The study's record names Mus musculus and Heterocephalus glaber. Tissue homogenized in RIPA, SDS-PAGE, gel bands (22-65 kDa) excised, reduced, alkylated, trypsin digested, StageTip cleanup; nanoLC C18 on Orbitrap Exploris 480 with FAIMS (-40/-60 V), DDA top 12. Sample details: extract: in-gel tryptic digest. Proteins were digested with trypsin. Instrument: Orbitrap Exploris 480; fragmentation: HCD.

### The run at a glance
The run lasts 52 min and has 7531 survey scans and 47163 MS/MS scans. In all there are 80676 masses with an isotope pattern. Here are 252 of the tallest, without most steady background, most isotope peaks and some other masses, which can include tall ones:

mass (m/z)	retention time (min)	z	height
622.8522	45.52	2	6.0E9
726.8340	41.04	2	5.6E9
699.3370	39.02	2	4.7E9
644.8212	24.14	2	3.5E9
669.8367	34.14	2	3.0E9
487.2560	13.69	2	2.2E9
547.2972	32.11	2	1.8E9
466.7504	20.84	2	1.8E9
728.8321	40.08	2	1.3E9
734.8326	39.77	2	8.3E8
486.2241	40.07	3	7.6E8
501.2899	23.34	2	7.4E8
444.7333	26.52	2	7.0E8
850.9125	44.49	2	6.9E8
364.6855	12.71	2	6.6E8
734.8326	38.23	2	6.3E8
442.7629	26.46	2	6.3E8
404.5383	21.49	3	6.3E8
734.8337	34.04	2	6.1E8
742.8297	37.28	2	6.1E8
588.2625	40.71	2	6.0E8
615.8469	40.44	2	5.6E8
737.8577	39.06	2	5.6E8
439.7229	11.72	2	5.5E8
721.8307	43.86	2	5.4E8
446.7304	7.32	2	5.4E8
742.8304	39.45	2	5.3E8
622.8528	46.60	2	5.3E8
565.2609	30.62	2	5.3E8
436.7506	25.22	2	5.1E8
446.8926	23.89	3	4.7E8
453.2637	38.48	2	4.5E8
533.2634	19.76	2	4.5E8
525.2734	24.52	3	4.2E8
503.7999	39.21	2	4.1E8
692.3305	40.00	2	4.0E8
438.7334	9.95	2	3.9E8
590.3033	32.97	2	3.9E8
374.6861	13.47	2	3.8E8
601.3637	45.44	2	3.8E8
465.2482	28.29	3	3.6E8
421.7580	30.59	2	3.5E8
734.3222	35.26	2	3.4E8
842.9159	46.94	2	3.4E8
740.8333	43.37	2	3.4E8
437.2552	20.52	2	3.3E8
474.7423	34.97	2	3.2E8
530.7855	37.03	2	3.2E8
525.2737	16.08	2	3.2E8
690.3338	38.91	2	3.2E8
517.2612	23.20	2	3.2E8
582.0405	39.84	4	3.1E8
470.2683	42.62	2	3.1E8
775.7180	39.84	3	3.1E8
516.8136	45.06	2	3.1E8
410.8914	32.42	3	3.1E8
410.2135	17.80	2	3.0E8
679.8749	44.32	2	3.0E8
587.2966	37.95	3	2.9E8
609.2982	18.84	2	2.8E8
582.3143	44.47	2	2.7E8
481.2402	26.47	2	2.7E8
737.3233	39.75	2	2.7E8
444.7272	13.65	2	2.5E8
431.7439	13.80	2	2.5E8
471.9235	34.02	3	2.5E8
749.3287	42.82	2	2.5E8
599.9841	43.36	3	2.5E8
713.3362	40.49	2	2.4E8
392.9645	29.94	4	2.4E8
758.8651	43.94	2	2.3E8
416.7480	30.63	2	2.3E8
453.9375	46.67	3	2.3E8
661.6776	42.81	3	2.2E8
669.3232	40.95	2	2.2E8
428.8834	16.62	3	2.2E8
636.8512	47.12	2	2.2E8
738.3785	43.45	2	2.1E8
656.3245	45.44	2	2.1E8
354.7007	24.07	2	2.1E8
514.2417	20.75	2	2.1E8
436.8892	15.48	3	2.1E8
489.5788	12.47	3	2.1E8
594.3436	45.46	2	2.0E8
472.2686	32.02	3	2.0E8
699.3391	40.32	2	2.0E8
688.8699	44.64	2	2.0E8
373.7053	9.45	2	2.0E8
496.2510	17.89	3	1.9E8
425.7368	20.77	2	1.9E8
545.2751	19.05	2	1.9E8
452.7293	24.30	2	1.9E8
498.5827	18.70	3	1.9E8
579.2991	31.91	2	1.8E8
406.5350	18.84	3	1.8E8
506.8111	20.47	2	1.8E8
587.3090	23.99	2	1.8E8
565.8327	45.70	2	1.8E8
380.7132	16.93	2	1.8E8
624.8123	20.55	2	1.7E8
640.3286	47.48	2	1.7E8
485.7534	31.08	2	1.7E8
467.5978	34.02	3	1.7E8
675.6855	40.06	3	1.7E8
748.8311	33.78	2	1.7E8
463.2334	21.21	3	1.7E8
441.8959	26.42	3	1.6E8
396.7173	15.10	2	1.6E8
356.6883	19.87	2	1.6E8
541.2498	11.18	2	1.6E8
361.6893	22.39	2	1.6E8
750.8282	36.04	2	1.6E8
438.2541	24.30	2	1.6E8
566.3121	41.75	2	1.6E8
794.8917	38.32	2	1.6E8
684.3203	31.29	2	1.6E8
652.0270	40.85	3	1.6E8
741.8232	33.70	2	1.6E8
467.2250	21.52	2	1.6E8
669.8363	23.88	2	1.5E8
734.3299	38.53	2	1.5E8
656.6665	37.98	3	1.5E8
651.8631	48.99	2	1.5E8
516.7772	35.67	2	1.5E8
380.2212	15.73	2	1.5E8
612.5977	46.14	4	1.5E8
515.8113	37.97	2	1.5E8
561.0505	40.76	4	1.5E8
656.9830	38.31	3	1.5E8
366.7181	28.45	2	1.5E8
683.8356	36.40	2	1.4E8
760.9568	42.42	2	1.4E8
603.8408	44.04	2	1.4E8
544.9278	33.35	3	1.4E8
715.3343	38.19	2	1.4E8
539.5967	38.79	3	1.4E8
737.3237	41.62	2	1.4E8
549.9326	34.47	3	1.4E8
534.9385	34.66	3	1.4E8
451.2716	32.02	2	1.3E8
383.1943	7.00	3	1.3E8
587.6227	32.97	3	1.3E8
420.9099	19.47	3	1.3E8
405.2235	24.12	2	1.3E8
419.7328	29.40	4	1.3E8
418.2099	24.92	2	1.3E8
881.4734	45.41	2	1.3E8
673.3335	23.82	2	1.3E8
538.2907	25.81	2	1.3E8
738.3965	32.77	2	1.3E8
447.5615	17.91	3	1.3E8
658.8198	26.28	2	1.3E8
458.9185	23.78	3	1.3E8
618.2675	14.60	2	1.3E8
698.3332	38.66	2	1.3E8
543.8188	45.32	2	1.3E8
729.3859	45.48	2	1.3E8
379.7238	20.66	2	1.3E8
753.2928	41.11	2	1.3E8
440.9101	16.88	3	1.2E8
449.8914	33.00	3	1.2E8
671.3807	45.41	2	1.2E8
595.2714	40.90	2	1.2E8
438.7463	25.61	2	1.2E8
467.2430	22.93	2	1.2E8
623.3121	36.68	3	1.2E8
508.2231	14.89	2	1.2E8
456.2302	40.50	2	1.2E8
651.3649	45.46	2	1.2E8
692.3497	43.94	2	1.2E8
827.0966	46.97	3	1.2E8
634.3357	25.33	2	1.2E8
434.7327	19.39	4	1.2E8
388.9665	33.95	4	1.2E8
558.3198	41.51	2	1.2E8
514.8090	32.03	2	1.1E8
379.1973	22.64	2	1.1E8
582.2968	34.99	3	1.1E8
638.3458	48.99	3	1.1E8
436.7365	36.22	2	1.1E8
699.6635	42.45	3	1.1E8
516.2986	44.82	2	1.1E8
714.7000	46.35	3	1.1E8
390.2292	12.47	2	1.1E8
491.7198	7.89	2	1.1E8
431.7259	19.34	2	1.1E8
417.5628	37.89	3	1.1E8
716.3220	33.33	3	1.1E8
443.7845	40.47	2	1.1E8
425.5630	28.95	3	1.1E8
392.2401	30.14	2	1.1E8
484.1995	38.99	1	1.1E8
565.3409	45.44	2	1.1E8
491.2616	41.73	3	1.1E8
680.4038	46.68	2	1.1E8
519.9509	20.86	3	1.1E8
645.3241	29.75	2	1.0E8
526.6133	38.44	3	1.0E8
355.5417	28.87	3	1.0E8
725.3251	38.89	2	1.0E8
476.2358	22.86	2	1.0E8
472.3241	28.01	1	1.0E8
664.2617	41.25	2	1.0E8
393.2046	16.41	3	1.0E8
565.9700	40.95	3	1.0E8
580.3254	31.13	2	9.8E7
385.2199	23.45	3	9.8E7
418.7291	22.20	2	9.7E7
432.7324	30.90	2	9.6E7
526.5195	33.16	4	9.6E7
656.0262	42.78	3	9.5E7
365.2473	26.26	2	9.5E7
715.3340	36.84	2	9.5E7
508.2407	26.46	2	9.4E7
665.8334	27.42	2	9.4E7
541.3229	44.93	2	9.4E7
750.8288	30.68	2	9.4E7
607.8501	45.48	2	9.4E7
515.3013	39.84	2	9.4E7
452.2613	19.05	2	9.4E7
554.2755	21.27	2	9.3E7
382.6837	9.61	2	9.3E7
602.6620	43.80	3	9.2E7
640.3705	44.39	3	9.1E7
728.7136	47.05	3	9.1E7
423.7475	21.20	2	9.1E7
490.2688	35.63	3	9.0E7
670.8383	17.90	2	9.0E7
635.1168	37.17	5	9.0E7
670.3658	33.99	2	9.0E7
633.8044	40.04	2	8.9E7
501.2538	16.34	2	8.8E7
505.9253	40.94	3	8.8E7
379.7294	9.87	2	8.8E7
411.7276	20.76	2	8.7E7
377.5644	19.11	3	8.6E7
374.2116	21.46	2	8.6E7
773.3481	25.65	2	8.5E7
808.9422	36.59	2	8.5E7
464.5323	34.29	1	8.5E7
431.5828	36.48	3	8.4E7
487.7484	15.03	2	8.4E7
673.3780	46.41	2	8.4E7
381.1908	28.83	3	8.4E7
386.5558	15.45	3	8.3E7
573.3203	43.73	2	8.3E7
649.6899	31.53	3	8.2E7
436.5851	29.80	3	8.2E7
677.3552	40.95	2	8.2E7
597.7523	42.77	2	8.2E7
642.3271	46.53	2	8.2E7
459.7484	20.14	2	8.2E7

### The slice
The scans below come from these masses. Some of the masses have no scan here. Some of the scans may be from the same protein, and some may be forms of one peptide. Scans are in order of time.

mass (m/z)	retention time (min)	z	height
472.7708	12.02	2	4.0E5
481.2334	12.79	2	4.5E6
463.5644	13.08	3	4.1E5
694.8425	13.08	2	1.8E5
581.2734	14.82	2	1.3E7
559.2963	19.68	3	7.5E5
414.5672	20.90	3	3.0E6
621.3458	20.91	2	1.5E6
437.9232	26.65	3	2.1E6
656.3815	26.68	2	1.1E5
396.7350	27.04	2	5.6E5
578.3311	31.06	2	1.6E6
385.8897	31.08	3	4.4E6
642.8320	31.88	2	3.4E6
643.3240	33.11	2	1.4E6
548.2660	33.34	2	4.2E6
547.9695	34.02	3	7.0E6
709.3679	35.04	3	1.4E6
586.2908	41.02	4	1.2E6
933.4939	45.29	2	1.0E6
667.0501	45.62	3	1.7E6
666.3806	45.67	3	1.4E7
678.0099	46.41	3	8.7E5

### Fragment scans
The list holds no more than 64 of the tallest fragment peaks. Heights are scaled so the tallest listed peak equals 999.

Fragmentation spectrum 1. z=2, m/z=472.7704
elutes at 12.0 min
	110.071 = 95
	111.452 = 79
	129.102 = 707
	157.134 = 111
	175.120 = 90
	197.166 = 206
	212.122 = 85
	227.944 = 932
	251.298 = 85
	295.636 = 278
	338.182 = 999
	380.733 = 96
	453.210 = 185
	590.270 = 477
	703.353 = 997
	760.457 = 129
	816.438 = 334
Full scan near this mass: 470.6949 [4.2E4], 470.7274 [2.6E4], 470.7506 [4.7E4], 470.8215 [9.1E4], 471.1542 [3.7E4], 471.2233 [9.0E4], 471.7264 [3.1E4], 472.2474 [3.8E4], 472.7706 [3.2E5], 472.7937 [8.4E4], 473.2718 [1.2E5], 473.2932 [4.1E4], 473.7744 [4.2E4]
Top candidate: KIIHDYR
Certainty: 0.99
Competing matches: none in contention
Fragment ions: 110.071 (immonium H) | 175.120 (y1) | 295.636 (y4++) | 338.182 (y2) | 453.210 (y3) | 590.270 (y4) | 703.353 (y5) | 816.438 (y6)

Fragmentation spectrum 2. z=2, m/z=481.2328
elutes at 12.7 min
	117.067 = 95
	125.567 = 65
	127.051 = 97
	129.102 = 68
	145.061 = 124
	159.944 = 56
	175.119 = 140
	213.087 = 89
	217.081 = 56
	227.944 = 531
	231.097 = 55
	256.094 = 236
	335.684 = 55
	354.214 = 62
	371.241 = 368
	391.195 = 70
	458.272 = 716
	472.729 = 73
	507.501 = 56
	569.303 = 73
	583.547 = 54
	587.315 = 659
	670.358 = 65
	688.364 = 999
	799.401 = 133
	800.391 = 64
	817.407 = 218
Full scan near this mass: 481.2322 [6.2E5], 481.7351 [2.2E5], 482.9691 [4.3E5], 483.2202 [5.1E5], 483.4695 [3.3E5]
Top candidate: GSETESPVR
Certainty: 0.99
Competing matches: none in contention
Fragment ions: 117.067 (a2) | 127.051 (b2-H2O) | 145.061 (b2) | 175.119 (y1) | 213.087 (internal-ET-H2O) | 217.081 (internal-SE) | 231.097 (internal-ET) | 256.094 (b3-H2O) | 335.684 (y6-H2O++) | 354.214 (y3-NH3) | 371.241 (y3) | 458.272 (y4) | 569.303 (y5-H2O) | 587.315 (y5) | 670.358 (y6-H2O) | 688.364 (y6) | 799.401 (y7-H2O) | 817.407 (y7)

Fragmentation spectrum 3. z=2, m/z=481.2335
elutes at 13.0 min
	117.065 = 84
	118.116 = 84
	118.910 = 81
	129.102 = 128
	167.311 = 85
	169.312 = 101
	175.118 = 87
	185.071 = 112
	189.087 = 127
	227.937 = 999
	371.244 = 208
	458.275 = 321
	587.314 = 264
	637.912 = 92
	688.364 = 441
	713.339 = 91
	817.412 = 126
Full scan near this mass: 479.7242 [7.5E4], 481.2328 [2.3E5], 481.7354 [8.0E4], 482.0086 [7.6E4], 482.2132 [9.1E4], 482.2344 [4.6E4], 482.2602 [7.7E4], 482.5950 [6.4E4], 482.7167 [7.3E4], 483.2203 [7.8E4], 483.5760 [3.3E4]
Same precursor as scan 2 and at about the same time. Recurring here: scan 2's y1, y3, y4, y5, y6 and y7.
Top candidate: GSETESPVR
Certainty: 0.99
Competing matches: none in contention
Fragment ions: 117.065 (a2) | 175.118 (y1) | 371.244 (y3) | 458.275 (y4) | 587.314 (y5) | 688.364 (y6) | 817.412 (y7)

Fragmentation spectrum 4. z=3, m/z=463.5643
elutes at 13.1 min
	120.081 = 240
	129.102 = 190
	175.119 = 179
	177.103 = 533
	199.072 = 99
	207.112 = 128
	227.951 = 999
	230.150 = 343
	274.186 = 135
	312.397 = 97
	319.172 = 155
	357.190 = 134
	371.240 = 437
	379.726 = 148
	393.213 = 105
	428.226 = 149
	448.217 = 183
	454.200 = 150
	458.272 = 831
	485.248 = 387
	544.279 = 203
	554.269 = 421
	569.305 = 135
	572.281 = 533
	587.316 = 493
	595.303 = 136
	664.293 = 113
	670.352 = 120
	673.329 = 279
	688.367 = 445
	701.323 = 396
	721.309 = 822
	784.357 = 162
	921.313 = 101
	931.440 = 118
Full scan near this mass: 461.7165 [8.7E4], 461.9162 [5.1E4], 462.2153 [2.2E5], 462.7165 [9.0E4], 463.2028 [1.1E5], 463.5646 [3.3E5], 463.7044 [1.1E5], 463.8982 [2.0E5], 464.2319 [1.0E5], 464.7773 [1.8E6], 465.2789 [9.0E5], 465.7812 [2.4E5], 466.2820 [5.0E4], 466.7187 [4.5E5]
Relative to scan 3, this peptide measures about 427.22 Da heavier. Shared peaks include that scan's y1, y3, y4, y5 and y6.
Top candidate: RAEAGSETESPVR
Certainty: 0.99
Competing matches: none in contention
Fragment ions: 175.119 (y1) | 274.186 (y2) | 357.190 (b3) | 371.240 (y3) | 428.226 (b4) | 458.272 (y4) | 485.248 (b5) | 554.269 (b6-H2O) | 569.305 (y5-H2O) | 572.281 (b6) | 587.316 (y5) | 670.352 (y6-H2O) | 673.329 (a7) | 688.367 (y6) | 701.323 (b7) | 784.357 (b8-H2O)

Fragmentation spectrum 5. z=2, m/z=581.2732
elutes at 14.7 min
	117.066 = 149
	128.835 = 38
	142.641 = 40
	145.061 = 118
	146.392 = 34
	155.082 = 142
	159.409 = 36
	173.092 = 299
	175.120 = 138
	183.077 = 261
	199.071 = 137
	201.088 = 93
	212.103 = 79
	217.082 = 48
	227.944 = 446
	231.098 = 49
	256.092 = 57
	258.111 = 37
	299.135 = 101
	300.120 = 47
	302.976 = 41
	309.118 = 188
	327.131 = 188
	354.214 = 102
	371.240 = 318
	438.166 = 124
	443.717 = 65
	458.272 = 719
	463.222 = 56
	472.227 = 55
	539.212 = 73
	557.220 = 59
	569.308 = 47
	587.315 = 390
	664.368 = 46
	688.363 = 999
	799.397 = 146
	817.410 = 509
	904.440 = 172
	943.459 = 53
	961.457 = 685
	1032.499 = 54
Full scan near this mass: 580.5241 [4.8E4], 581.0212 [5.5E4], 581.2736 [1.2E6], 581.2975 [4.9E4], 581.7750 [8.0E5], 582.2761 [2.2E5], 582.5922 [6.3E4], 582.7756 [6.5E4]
Relative to scan 3, the neutral mass is about 200.08 Da heavier. Recurring here: scan 3's y1, y3, y4, y5, y6 and y7.
Top candidate: EAGSETESPVR
Certainty: 0.99
Competing matches: none in contention
Fragment ions: 117.066 (internal-GS-CO) | 145.061 (internal-GS) | 173.092 (a2) | 175.120 (y1) | 183.077 (b2-H2O) | 199.071 (internal-SE-H2O) | 201.088 (b2) | 217.082 (internal-SE) | 231.098 (internal-ET) | 258.111 (b3) | 327.131 (b4-H2O) | 354.214 (y3-NH3) | 371.240 (y3) | 443.717 (y8-H2O++) | 458.272 (y4) | 472.227 (y9-H2O++) | 557.220 (b6-H2O) | 569.308 (y5-H2O) | 587.315 (y5) | 688.363 (y6) | 799.397 (y7-H2O) | 817.410 (y7) | 904.440 (y8) | 943.459 (y9-H2O) | 961.457 (y9) | 1032.499 (y10)

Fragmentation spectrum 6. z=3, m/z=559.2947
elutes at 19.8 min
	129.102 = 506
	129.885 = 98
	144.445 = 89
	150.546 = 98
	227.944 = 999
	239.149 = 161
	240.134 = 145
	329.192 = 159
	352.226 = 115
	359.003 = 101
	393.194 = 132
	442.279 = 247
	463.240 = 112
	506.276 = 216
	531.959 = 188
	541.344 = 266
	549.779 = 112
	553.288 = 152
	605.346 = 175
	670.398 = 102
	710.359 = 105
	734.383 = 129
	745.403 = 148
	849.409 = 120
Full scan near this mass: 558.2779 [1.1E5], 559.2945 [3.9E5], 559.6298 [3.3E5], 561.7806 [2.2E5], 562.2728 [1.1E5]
Top candidate: no reliable match

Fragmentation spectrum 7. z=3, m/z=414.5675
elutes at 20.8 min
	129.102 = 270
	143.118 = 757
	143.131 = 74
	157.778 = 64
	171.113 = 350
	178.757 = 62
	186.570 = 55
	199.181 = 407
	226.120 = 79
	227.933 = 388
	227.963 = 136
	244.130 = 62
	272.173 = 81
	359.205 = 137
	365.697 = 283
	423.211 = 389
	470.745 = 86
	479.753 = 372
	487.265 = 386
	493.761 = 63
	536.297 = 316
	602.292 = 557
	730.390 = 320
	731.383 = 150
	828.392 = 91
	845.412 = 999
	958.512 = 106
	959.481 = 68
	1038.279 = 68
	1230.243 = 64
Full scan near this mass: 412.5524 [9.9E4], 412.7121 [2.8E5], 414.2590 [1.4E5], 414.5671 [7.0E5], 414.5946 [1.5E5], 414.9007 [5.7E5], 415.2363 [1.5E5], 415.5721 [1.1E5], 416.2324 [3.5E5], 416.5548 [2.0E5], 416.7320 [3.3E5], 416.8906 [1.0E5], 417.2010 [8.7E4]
Top candidate: AVLIDKDQSPR
Certainty: 0.99
Competing matches: none in contention
Fragment ions: 143.118 (a2) | 171.113 (b2) | 244.130 (internal-DK) | 272.173 (y2) | 359.205 (y3) | 365.697 (y6++) | 423.211 (y7++) | 470.745 (y8-H2O++) | 479.753 (y8++) | 487.265 (y4) | 536.297 (y9++) | 602.292 (y5) | 730.390 (y6) | 828.392 (y7-NH3) | 845.412 (y7)

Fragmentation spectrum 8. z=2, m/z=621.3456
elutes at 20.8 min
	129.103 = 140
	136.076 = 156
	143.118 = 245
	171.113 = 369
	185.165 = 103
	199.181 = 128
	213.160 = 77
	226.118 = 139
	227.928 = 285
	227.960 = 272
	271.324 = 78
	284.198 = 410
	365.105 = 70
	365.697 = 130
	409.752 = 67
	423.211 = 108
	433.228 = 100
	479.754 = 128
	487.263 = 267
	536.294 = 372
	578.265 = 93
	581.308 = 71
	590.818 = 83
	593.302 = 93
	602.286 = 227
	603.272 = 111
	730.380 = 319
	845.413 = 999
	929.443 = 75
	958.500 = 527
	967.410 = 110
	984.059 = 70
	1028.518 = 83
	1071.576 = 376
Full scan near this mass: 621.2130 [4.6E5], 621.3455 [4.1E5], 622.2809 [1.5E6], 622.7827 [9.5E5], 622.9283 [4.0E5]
The same neutral mass as scan 7, in a different charge state and at about the same time. The peaks in common include that scan's y4, y5, y6, y6++, y7, y7++, y8++ and y9++.
Top candidate: AVLIDKDQSPR
Certainty: 0.99
Competing matches: none in contention
Fragment ions: 143.118 (a2) | 171.113 (b2) | 185.165 (internal-VL-CO) | 213.160 (internal-VL) | 284.198 (b3) | 365.697 (y6++) | 423.211 (y7++) | 479.754 (y8++) | 487.263 (y4) | 536.294 (y9++) | 602.286 (y5) | 730.380 (y6) | 845.413 (y7) | 958.500 (y8) | 1071.576 (y9)

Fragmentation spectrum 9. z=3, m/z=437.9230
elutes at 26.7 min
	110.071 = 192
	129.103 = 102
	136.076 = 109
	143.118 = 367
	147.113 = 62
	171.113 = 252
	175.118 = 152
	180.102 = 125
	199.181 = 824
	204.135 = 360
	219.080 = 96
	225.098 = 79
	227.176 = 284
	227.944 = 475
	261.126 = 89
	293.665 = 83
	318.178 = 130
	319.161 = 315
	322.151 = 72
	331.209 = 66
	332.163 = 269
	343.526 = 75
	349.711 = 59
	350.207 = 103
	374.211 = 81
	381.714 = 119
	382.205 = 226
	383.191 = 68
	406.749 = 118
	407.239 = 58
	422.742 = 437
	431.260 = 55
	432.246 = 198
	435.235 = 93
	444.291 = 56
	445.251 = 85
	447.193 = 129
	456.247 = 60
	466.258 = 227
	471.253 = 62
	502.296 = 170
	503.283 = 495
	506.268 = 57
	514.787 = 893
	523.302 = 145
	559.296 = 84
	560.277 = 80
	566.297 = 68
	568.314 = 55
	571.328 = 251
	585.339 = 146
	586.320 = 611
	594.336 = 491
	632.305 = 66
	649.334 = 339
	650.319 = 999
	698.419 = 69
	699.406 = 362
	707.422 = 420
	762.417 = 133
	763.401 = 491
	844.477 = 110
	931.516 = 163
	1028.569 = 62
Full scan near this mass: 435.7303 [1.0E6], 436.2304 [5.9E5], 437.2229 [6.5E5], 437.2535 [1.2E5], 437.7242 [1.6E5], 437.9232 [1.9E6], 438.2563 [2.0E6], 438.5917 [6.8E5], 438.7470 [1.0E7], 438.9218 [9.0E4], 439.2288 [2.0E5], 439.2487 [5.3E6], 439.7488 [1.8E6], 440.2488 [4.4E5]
Top candidate: AVIPSHLAYGKR
Certainty: 0.99
Competing matches: none in contention
Fragment ions: 110.071 (immonium H) | 136.076 (immonium Y) | 143.118 (a2) | 171.113 (b2) | 175.118 (y1) | 322.151 (internal-PSH) | 343.526 (y9+++) | 422.742 (y7++) | 432.246 (prec-NH3+++) | 435.235 (internal-IPSH) | 466.258 (y8++) | 506.268 (y4-NH3) | 514.787 (y9++) | 523.302 (y4) | 571.328 (y10++) | 594.336 (y5) | 707.422 (y6) | 844.477 (y7) | 931.516 (y8) | 1028.569 (y9)
Probably co-isolated: ILM[Oxidation]AINGK (2+, m/z 438.26): 147.113 (y1) | 204.135 (y2) | 227.176 (b2) | 318.178 (y3) | 374.211 (b3) | 431.260 (y4) | 445.251 (b4) | 502.296 (y5) | 649.334 (y6) | 762.417 (y7)

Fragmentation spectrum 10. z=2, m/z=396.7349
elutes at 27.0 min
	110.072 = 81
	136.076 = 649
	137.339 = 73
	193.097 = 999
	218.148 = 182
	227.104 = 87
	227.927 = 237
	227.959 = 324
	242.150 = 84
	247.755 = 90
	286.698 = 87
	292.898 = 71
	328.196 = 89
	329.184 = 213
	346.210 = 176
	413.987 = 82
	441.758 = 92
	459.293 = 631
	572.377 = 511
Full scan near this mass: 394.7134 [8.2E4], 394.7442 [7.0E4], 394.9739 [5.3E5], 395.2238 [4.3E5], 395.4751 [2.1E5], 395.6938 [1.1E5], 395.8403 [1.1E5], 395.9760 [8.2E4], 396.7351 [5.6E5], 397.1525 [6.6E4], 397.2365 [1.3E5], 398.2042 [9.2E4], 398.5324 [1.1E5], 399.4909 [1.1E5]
Top candidate: GYILQAK
Certainty: 0.99
Competing matches: none in contention
Fragment ions: 136.076 (immonium Y) | 193.097 (a2) | 218.148 (y2) | 242.150 (internal-LQ) | 286.698 (y5++) | 328.196 (y3-H2O) | 329.184 (y3-NH3) | 346.210 (y3) | 459.293 (y4) | 572.377 (y5)

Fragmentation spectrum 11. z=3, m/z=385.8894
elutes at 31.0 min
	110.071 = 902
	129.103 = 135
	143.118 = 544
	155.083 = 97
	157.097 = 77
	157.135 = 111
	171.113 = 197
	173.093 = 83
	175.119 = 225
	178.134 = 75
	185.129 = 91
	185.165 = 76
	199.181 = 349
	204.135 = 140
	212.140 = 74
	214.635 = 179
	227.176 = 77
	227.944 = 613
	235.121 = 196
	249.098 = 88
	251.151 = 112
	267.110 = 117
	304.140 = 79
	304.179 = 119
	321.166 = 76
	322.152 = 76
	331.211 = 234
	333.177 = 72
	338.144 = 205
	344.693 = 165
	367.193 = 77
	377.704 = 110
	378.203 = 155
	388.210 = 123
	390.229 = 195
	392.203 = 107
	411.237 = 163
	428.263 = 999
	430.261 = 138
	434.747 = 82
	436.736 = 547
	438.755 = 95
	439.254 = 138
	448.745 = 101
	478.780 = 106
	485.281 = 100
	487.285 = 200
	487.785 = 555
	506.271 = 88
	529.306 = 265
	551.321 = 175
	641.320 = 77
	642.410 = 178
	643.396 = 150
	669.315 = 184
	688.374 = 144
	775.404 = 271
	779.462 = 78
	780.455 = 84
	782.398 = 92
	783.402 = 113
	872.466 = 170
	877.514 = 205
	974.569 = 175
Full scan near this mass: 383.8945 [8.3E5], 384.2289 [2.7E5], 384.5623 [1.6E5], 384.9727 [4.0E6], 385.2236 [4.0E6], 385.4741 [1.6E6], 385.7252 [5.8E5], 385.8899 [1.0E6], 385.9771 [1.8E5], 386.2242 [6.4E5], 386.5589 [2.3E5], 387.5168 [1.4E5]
Against scan 9, the neutral mass is about 156.10 Da lighter. Shared peaks include scan 9's b2. Moved by the same mass, divided by the ion's charge: scan 9's y6 to 551.321 (y5 here), y7 to 688.374 (y6 here), y7++ to 344.693 (y6++ here), y8++ to 388.210 (y7++ here), y9 to 872.466 (y8 here).
Top candidate: AVIPSHLAYGK
Certainty: 0.99
Competing matches: none in contention
Fragment ions: 110.071 (immonium H) | 129.103 (y1-H2O) | 143.118 (a2) | 171.113 (b2) | 204.135 (y2) | 304.140 (internal-PSH-H2O) | 322.152 (internal-PSH) | 344.693 (y6++) | 388.210 (y7++) | 436.736 (y8++) | 506.271 (internal-PSHLA) | 551.321 (y5) | 688.374 (y6) | 872.466 (y8)

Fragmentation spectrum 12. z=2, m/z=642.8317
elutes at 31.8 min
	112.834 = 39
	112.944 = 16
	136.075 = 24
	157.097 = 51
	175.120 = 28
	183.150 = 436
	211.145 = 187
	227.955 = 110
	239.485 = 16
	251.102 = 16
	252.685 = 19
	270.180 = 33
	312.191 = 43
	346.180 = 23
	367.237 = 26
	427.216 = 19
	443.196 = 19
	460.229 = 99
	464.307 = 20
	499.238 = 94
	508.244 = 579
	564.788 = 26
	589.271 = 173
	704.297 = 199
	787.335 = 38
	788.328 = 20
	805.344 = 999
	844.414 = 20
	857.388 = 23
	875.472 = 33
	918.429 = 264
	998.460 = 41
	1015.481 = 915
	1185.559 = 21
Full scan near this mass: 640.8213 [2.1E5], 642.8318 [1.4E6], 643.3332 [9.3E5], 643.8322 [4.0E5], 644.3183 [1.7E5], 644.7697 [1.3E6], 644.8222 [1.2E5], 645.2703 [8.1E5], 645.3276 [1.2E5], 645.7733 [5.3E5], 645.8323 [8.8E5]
Top candidate: VGIPITDENGNR
Certainty: 0.99
Competing matches: none in contention
Fragment ions: 157.097 (b2) | 175.120 (y1) | 183.150 (internal-IP-CO) | 211.145 (internal-IP) | 270.180 (b3) | 312.191 (internal-PIT) | 346.180 (y3) | 367.237 (b4) | 427.216 (internal-PITD) | 443.196 (y4-NH3) | 460.229 (y4) | 499.238 (y9-H2O++) | 508.244 (y9++) | 564.788 (y10++) | 589.271 (y5) | 704.297 (y6) | 787.335 (y7-H2O) | 788.328 (y7-NH3) | 805.344 (y7) | 918.429 (y8) | 998.460 (y9-NH3) | 1015.481 (y9)

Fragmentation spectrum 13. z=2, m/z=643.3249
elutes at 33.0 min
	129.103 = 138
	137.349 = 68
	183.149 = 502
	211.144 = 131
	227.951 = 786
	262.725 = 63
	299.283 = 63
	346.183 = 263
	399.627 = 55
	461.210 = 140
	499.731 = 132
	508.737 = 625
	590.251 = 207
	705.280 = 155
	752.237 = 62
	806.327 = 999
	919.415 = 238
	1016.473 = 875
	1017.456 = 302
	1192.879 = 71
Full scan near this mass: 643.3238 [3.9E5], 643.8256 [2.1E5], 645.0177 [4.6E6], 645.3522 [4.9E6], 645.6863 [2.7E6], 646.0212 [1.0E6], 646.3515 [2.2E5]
Relative to scan 12, this peptide measures about 0.99 Da heavier. Recurring here: scan 12's y3. Shifted by that mass: scan 12's y4 to 461.210, y5 to 590.251, y6 to 705.280, y7 to 806.327, y8 to 919.415.
Top candidate: VGIPITDEN[Deamidated]GNR
Certainty: 0.98
Competing matches: none in contention
Fragment ions: 129.103 (a2) | 183.149 (internal-IP-CO) | 211.144 (internal-IP) | 346.183 (y3) | 461.210 (y4) | 499.731 (y9-H2O++) | 508.737 (y9++) | 590.251 (y5) | 705.280 (y6) | 806.327 (y7) | 919.415 (y8) | 1016.473 (y9)

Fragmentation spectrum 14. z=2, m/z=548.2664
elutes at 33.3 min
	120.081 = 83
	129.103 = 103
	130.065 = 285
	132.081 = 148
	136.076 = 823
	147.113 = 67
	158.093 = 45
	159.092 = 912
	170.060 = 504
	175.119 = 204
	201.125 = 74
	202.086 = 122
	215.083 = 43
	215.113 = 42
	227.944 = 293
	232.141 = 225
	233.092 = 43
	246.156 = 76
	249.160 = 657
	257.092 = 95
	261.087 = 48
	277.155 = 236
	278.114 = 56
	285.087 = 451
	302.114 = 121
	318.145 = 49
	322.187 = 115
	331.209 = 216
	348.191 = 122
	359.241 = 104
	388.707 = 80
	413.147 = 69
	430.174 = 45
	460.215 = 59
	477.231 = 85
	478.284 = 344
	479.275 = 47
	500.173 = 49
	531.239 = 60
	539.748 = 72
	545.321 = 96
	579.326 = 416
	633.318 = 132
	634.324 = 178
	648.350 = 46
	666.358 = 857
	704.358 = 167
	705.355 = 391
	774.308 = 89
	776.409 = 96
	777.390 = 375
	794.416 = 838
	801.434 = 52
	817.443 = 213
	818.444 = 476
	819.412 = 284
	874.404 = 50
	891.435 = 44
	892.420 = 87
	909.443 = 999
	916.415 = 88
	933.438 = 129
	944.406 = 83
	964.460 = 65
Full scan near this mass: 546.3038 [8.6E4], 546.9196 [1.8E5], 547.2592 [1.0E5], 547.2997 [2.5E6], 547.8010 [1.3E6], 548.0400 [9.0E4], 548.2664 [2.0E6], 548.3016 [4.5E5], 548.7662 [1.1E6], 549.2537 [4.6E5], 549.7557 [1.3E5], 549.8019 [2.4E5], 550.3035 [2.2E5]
Top candidate: WDQSTFVGR
Certainty: 0.99
Competing matches: none in contention
Fragment ions: 120.081 (immonium F) | 158.093 (y1-NH3) | 159.092 (immonium W) | 175.119 (y1) | 215.113 (y2-NH3) | 232.141 (y2) | 302.114 (b2) | 331.209 (y3) | 348.191 (internal-TFV) | 388.707 (y7-H2O++) | 413.147 (b3-NH3) | 430.174 (b3) | 500.173 (b4-NH3) | 539.748 (prec-NH3++) | 579.326 (y5) | 648.350 (y6-H2O) | 666.358 (y6) | 776.409 (y7-H2O) | 777.390 (y7-NH3) | 794.416 (y7) | 891.435 (y8-H2O) | 892.420 (y8-NH3) | 909.443 (y8)

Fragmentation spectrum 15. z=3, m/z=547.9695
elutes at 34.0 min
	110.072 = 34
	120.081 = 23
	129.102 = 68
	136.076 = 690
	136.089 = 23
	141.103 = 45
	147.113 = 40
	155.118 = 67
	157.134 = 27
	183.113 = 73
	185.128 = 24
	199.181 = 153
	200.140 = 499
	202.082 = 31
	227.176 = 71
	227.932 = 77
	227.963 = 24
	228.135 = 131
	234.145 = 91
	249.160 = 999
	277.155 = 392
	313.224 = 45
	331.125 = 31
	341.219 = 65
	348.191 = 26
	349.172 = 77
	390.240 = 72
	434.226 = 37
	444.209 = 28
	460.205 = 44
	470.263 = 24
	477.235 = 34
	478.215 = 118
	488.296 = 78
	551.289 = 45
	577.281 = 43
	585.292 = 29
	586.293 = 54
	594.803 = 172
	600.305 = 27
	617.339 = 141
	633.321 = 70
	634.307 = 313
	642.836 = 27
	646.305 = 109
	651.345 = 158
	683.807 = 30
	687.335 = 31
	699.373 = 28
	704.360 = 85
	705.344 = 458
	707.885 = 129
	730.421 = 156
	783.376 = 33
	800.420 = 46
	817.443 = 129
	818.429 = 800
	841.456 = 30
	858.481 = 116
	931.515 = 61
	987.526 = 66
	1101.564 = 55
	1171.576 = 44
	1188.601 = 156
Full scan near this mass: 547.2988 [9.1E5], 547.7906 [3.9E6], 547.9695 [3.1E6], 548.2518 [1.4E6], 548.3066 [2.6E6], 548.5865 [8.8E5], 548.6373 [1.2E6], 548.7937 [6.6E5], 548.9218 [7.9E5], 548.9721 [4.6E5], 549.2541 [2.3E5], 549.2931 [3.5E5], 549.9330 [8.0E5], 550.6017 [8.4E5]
Top candidate: NILLSNEQLENARK
Certainty: 0.99
Competing matches: none in contention
Fragment ions: 129.102 (y1-H2O) | 147.113 (y1) | 200.140 (a2) | 228.135 (b2) | 313.224 (a3) | 331.125 (internal-SNE) | 341.219 (b3) | 444.209 (internal-LSNE) | 488.296 (y4) | 551.289 (y9++) | 586.293 (y10-NH3++) | 594.803 (y10++) | 600.305 (y5-NH3) | 617.339 (y5) | 642.836 (y11-NH3++) | 651.345 (y11++) | 699.373 (y12-NH3++) | 707.885 (y12++) | 730.421 (y6) | 841.456 (y7-NH3) | 858.481 (y7) | 987.526 (y8) | 1101.564 (y9) | 1171.576 (y10-NH3) | 1188.601 (y10)

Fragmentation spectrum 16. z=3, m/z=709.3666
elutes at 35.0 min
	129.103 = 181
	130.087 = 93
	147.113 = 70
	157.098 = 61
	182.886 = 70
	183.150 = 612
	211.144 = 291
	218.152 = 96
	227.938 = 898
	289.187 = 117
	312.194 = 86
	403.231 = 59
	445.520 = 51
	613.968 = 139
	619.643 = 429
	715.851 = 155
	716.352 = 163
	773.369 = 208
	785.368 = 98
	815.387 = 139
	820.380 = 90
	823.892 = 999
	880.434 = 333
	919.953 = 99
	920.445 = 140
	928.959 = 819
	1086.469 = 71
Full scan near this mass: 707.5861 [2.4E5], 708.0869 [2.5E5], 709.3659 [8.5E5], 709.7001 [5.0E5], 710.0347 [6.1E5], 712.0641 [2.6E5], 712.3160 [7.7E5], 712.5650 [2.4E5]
Top candidate: VGIPITDENGNRLGESANAAK
Certainty: 0.99
Competing matches: none in contention
Fragment ions: 129.103 (a2) | 130.087 (y1-NH3) | 147.113 (y1) | 157.098 (b2) | 183.150 (internal-IP-CO) | 211.144 (internal-IP) | 218.152 (y2) | 289.187 (y3) | 312.194 (internal-PIT) | 403.231 (y4) | 619.643 (y18+++) | 715.851 (y14++) | 716.352 (y14++ 13C) | 773.369 (y15++) | 823.892 (y16++) | 880.434 (y17++) | 919.953 (y18-H2O++) | 920.445 (y18-NH3++) | 928.959 (y18++)

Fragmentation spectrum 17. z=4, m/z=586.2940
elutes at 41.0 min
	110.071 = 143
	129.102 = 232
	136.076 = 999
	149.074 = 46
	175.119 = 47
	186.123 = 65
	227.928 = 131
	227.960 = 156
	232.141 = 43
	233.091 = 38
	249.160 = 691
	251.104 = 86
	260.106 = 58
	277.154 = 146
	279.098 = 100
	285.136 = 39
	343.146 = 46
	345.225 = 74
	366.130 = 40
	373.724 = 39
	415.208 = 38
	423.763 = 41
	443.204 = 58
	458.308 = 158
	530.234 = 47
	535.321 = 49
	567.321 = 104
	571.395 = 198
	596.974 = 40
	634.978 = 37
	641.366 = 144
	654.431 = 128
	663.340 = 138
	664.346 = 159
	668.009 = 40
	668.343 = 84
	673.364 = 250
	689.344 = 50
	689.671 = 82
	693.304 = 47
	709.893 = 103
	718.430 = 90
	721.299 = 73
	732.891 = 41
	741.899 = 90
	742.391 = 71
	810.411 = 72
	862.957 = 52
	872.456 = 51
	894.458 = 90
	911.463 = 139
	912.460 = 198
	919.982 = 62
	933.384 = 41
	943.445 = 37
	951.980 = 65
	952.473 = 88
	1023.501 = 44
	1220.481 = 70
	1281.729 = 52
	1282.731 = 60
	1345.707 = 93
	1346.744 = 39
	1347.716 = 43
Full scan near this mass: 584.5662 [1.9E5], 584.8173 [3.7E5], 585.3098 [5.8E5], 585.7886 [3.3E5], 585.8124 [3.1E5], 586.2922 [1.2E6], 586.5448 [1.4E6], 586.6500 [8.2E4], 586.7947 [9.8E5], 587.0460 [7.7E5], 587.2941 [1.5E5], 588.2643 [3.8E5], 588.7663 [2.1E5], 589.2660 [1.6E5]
Top candidate: YIYDSAFHPDTGEKM[Oxidation]ILIGR
Certainty: 0.99
Competing matches: none in contention
Fragment ions: 110.071 (immonium H) | 136.076 (immonium Y) | 175.119 (y1) | 232.141 (y2) | 249.160 (a2) | 251.104 (internal-YD-CO) | 277.154 (b2) | 279.098 (internal-YD) | 285.136 (internal-FH) | 345.225 (y3) | 366.130 (internal-YDS) | 423.763 (y7++) | 443.204 (internal-SAFH) | 458.308 (y4) | 535.321 (y10-CH4SO++) | 567.321 (y10++) | 571.395 (y5) | 634.978 (y17+++) | 641.366 (y12-CH4SO++) | 654.431 (y6-CH4SO) | 664.346 (y12-H2O++) | 673.364 (y12++) | 689.344 (y18+++) | 709.893 (y13-CH4SO++) | 718.430 (y6) | 732.891 (y13-H2O++) | 741.899 (y13++) | 894.458 (y16++) | 943.445 (y17-NH3++) | 951.980 (y17++) | 1345.707 (y12)

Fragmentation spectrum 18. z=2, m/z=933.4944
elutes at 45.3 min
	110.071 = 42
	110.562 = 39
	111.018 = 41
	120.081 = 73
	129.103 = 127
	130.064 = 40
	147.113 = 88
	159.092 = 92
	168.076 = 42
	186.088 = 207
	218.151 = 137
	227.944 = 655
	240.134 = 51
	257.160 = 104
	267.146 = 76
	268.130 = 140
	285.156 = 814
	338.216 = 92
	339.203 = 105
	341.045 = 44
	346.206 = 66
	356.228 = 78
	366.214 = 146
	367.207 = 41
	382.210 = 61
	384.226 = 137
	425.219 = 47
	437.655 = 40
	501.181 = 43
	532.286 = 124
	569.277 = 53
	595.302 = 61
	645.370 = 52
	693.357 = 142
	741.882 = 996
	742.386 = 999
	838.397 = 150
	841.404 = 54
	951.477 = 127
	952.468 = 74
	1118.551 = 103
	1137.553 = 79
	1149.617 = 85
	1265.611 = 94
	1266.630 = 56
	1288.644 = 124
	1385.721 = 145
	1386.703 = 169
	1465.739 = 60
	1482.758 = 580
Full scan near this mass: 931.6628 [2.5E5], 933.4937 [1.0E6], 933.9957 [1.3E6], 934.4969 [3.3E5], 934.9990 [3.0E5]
Top candidate: QGVVPPGLTENELWQAK
Certainty: 0.99
Competing matches: none in contention
Fragment ions: 129.103 (y1-H2O) | 147.113 (y1) | 159.092 (immonium W) | 168.076 (b2-H2O) | 186.088 (b2) | 218.151 (y2) | 257.160 (a3) | 267.146 (b3-H2O) | 268.130 (b3-NH3) | 285.156 (b3) | 346.206 (y3) | 356.228 (a4) | 366.214 (b4-H2O) | 384.226 (b4) | 532.286 (y4) | 645.370 (y5) | 693.357 (y12++) | 741.882 (y13++) | 742.386 (y13++ 13C) | 1118.551 (y9) | 1288.644 (y11) | 1385.721 (y12) | 1465.739 (y13-NH3) | 1482.758 (y13)

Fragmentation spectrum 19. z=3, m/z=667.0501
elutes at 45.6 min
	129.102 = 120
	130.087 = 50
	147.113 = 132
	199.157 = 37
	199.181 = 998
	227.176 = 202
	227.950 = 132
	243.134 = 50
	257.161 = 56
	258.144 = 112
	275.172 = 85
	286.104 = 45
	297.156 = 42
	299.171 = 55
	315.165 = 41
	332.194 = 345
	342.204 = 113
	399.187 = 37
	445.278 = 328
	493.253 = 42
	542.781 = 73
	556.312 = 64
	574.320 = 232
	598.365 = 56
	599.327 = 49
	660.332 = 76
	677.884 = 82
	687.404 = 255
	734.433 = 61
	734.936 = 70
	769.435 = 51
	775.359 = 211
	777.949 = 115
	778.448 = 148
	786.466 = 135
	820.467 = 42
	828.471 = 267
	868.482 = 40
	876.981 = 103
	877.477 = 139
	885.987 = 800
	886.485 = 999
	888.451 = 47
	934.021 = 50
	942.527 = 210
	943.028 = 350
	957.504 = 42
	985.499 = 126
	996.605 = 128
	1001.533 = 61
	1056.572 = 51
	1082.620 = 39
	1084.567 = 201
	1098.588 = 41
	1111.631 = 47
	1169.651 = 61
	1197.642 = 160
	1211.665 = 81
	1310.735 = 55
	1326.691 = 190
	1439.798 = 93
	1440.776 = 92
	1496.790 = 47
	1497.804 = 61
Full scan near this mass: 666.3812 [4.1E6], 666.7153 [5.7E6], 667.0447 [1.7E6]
Top candidate: IIDTSLSRDPLVIELGQK at M+2
Certainty: 0.99
Competing matches: none in contention
Fragment ions: 129.102 (y1-H2O) | 130.087 (y1-NH3) | 147.113 (y1) | 199.181 (a2) | 227.176 (b2) | 243.134 (internal-IE) | 257.161 (y2-H2O) | 258.144 (y2-NH3) | 275.172 (y2) | 299.171 (internal-LGQ) | 315.165 (y3-NH3) | 332.194 (y3) | 342.204 (b3) | 445.278 (y4) | 574.320 (y5) | 677.884 (y12++) | 687.404 (y6) | 734.433 (y13++) | 734.936 (y13++ 13C) | 777.949 (y14++) | 778.448 (y14++ 13C) | 786.466 (y7) | 828.471 (y15++) | 868.482 (b8-H2O) | 876.981 (y16-H2O++) | 877.477 (y16-NH3++) | 885.987 (y16++) | 886.485 (y16++ 13C) | 934.021 (y17-NH3++) | 942.527 (y17++) | 943.028 (y17++ 13C) | 996.605 (y9) | 1001.533 (b9) | 1098.588 (b10) | 1111.631 (y10) | 1211.665 (b11) | 1310.735 (b12)

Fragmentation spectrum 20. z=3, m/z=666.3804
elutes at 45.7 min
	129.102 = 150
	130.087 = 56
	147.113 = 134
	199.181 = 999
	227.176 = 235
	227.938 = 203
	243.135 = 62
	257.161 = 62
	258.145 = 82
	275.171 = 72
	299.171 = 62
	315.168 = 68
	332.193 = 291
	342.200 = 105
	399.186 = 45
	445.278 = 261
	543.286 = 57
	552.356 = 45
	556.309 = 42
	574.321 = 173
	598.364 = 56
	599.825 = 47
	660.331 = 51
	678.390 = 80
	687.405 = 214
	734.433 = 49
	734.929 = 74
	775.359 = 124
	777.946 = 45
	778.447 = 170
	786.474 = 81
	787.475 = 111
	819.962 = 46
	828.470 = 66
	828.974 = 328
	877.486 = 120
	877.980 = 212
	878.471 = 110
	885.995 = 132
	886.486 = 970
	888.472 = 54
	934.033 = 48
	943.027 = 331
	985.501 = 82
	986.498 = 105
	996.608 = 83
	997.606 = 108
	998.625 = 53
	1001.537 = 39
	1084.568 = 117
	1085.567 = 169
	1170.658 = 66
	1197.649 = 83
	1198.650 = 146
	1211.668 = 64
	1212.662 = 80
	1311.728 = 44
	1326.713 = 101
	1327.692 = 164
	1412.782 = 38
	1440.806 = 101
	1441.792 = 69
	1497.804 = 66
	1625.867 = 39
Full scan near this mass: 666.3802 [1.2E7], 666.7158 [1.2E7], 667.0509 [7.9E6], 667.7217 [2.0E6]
Top candidate: IIDTSLSRDPLVIELGQK
Certainty: 0.99
Competing matches: none in contention
Fragment ions: 129.102 (y1-H2O) | 130.087 (y1-NH3) | 147.113 (y1) | 199.181 (a2) | 227.176 (b2) | 243.135 (internal-IE) | 257.161 (y2-H2O) | 258.145 (y2-NH3) | 275.171 (y2) | 299.171 (internal-LGQ) | 315.168 (y3-NH3) | 332.193 (y3) | 342.200 (b3) | 445.278 (y4) | 556.309 (y5-H2O) | 574.321 (y5) | 687.405 (y6) | 734.433 (y13++) | 734.929 (y13++ 13C) | 777.946 (y14++) | 786.474 (y7) | 819.962 (y15-NH3++) | 828.470 (y15++) | 885.995 (y16++) | 996.608 (y9) | 1001.537 (b9) | 1211.668 (b11) | 1212.662 (b11 13C)

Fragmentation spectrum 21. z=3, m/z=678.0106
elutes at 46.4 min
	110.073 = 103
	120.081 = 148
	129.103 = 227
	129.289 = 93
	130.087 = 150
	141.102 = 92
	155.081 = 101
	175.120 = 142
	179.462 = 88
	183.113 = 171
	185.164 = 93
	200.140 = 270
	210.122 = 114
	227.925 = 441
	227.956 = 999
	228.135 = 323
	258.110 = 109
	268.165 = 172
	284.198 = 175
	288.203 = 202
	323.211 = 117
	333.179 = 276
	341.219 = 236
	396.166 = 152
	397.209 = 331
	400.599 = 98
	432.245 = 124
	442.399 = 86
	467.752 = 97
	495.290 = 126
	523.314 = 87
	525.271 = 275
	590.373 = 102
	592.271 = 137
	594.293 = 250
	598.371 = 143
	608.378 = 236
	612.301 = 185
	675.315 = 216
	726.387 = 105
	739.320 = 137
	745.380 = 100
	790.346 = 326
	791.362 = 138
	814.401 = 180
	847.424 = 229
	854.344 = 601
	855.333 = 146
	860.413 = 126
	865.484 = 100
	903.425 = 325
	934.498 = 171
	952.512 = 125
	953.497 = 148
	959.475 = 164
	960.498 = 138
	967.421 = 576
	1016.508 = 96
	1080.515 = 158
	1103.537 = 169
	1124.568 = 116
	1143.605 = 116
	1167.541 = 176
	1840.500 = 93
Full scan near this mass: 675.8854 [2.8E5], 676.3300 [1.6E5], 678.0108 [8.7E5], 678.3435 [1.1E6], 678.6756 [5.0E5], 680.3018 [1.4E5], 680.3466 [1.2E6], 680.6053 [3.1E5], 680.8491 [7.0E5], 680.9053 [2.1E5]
Top candidate: QVIPGLEQSLLDM[Oxidation]C[Carbamidomethyl]VGEK
Certainty: 0.99
Competing matches: none in contention
Fragment ions: 129.103 (y1-H2O) | 130.087 (y1-NH3) | 200.140 (a2) | 210.122 (b2-H2O) | 228.135 (b2) | 268.165 (internal-IPG) | 323.211 (b3-H2O) | 333.179 (y3) | 341.219 (b3) | 397.209 (internal-PGLE) | 432.245 (y4) | 495.290 (b5) | 525.271 (internal-PGLEQ) | 590.373 (b6-H2O) | 592.271 (y5) | 608.378 (b6) | 612.301 (internal-PGLEQS) | 675.315 (y6-CH4SO) | 739.320 (y6) | 790.346 (y7-CH4SO) | 854.344 (y7) | 865.484 (b8) | 903.425 (y8-CH4SO) | 934.498 (b9-H2O) | 952.512 (b9) | 967.421 (y8) | 1016.508 (prec++) | 1080.515 (y9) | 1103.537 (y10-CH4SO) | 1167.541 (y10)

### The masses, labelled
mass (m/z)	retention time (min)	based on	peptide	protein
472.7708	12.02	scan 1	KIIHDYR	Sfxn1
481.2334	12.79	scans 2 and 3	GSETESPVR	FKBP11
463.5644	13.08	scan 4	RAEAGSETESPVR	FKBP11
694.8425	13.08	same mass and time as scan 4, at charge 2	RAEAGSETESPVR	FKBP11
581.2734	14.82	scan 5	EAGSETESPVR	FKBP11
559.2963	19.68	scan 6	unknown	-
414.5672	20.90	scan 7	AVLIDKDQSPR	HIBCH
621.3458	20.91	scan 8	AVLIDKDQSPR	HIBCH
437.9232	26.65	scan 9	AVIPSHLAYGKR	FKBP11
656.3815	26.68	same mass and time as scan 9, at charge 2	AVIPSHLAYGKR	FKBP11
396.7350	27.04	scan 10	GYILQAK	Gclm
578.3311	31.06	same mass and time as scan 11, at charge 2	AVIPSHLAYGK	FKBP11
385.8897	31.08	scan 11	AVIPSHLAYGK	FKBP11
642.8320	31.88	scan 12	VGIPITDENGNR	Sfxn1
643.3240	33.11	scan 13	VGIPITDEN[Deamidated]GNR	Sfxn1
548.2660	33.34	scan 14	WDQSTFVGR	Sfxn1
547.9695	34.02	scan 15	NILLSNEQLENARK	Sfxn1
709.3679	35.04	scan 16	VGIPITDENGNRLGESANAAK	Sfxn1
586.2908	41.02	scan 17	YIYDSAFHPDTGEKM[Oxidation]ILIGR	Sfxn1
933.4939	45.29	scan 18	QGVVPPGLTENELWQAK	Sfxn1
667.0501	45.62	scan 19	IIDTSLSRDPLVIELGQK at M+2	FKBP11
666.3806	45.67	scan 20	IIDTSLSRDPLVIELGQK	FKBP11
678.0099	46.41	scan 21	QVIPGLEQSLLDM[Oxidation]C[Carbamidomethyl]VGEK	FKBP11

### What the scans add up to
- Scans 1, 12, 13, 14, 15, 16, 17 and 18: 7 peptides of Sidoreflexin (Sfxn1, G5BPY0, Heterocephalus glaber). These scans cover residues 16-24, 36-92 and 203-223 of its 322 residues.
- Scans 2, 3, 4, 5, 9, 11, 19, 20 and 21: 7 peptides of peptidylprolyl isomerase (FKBP11, A0A0P6J1J3, Heterocephalus glaber). These scans cover residues 23-35, 72-107 and 110-121 of its 200 residues.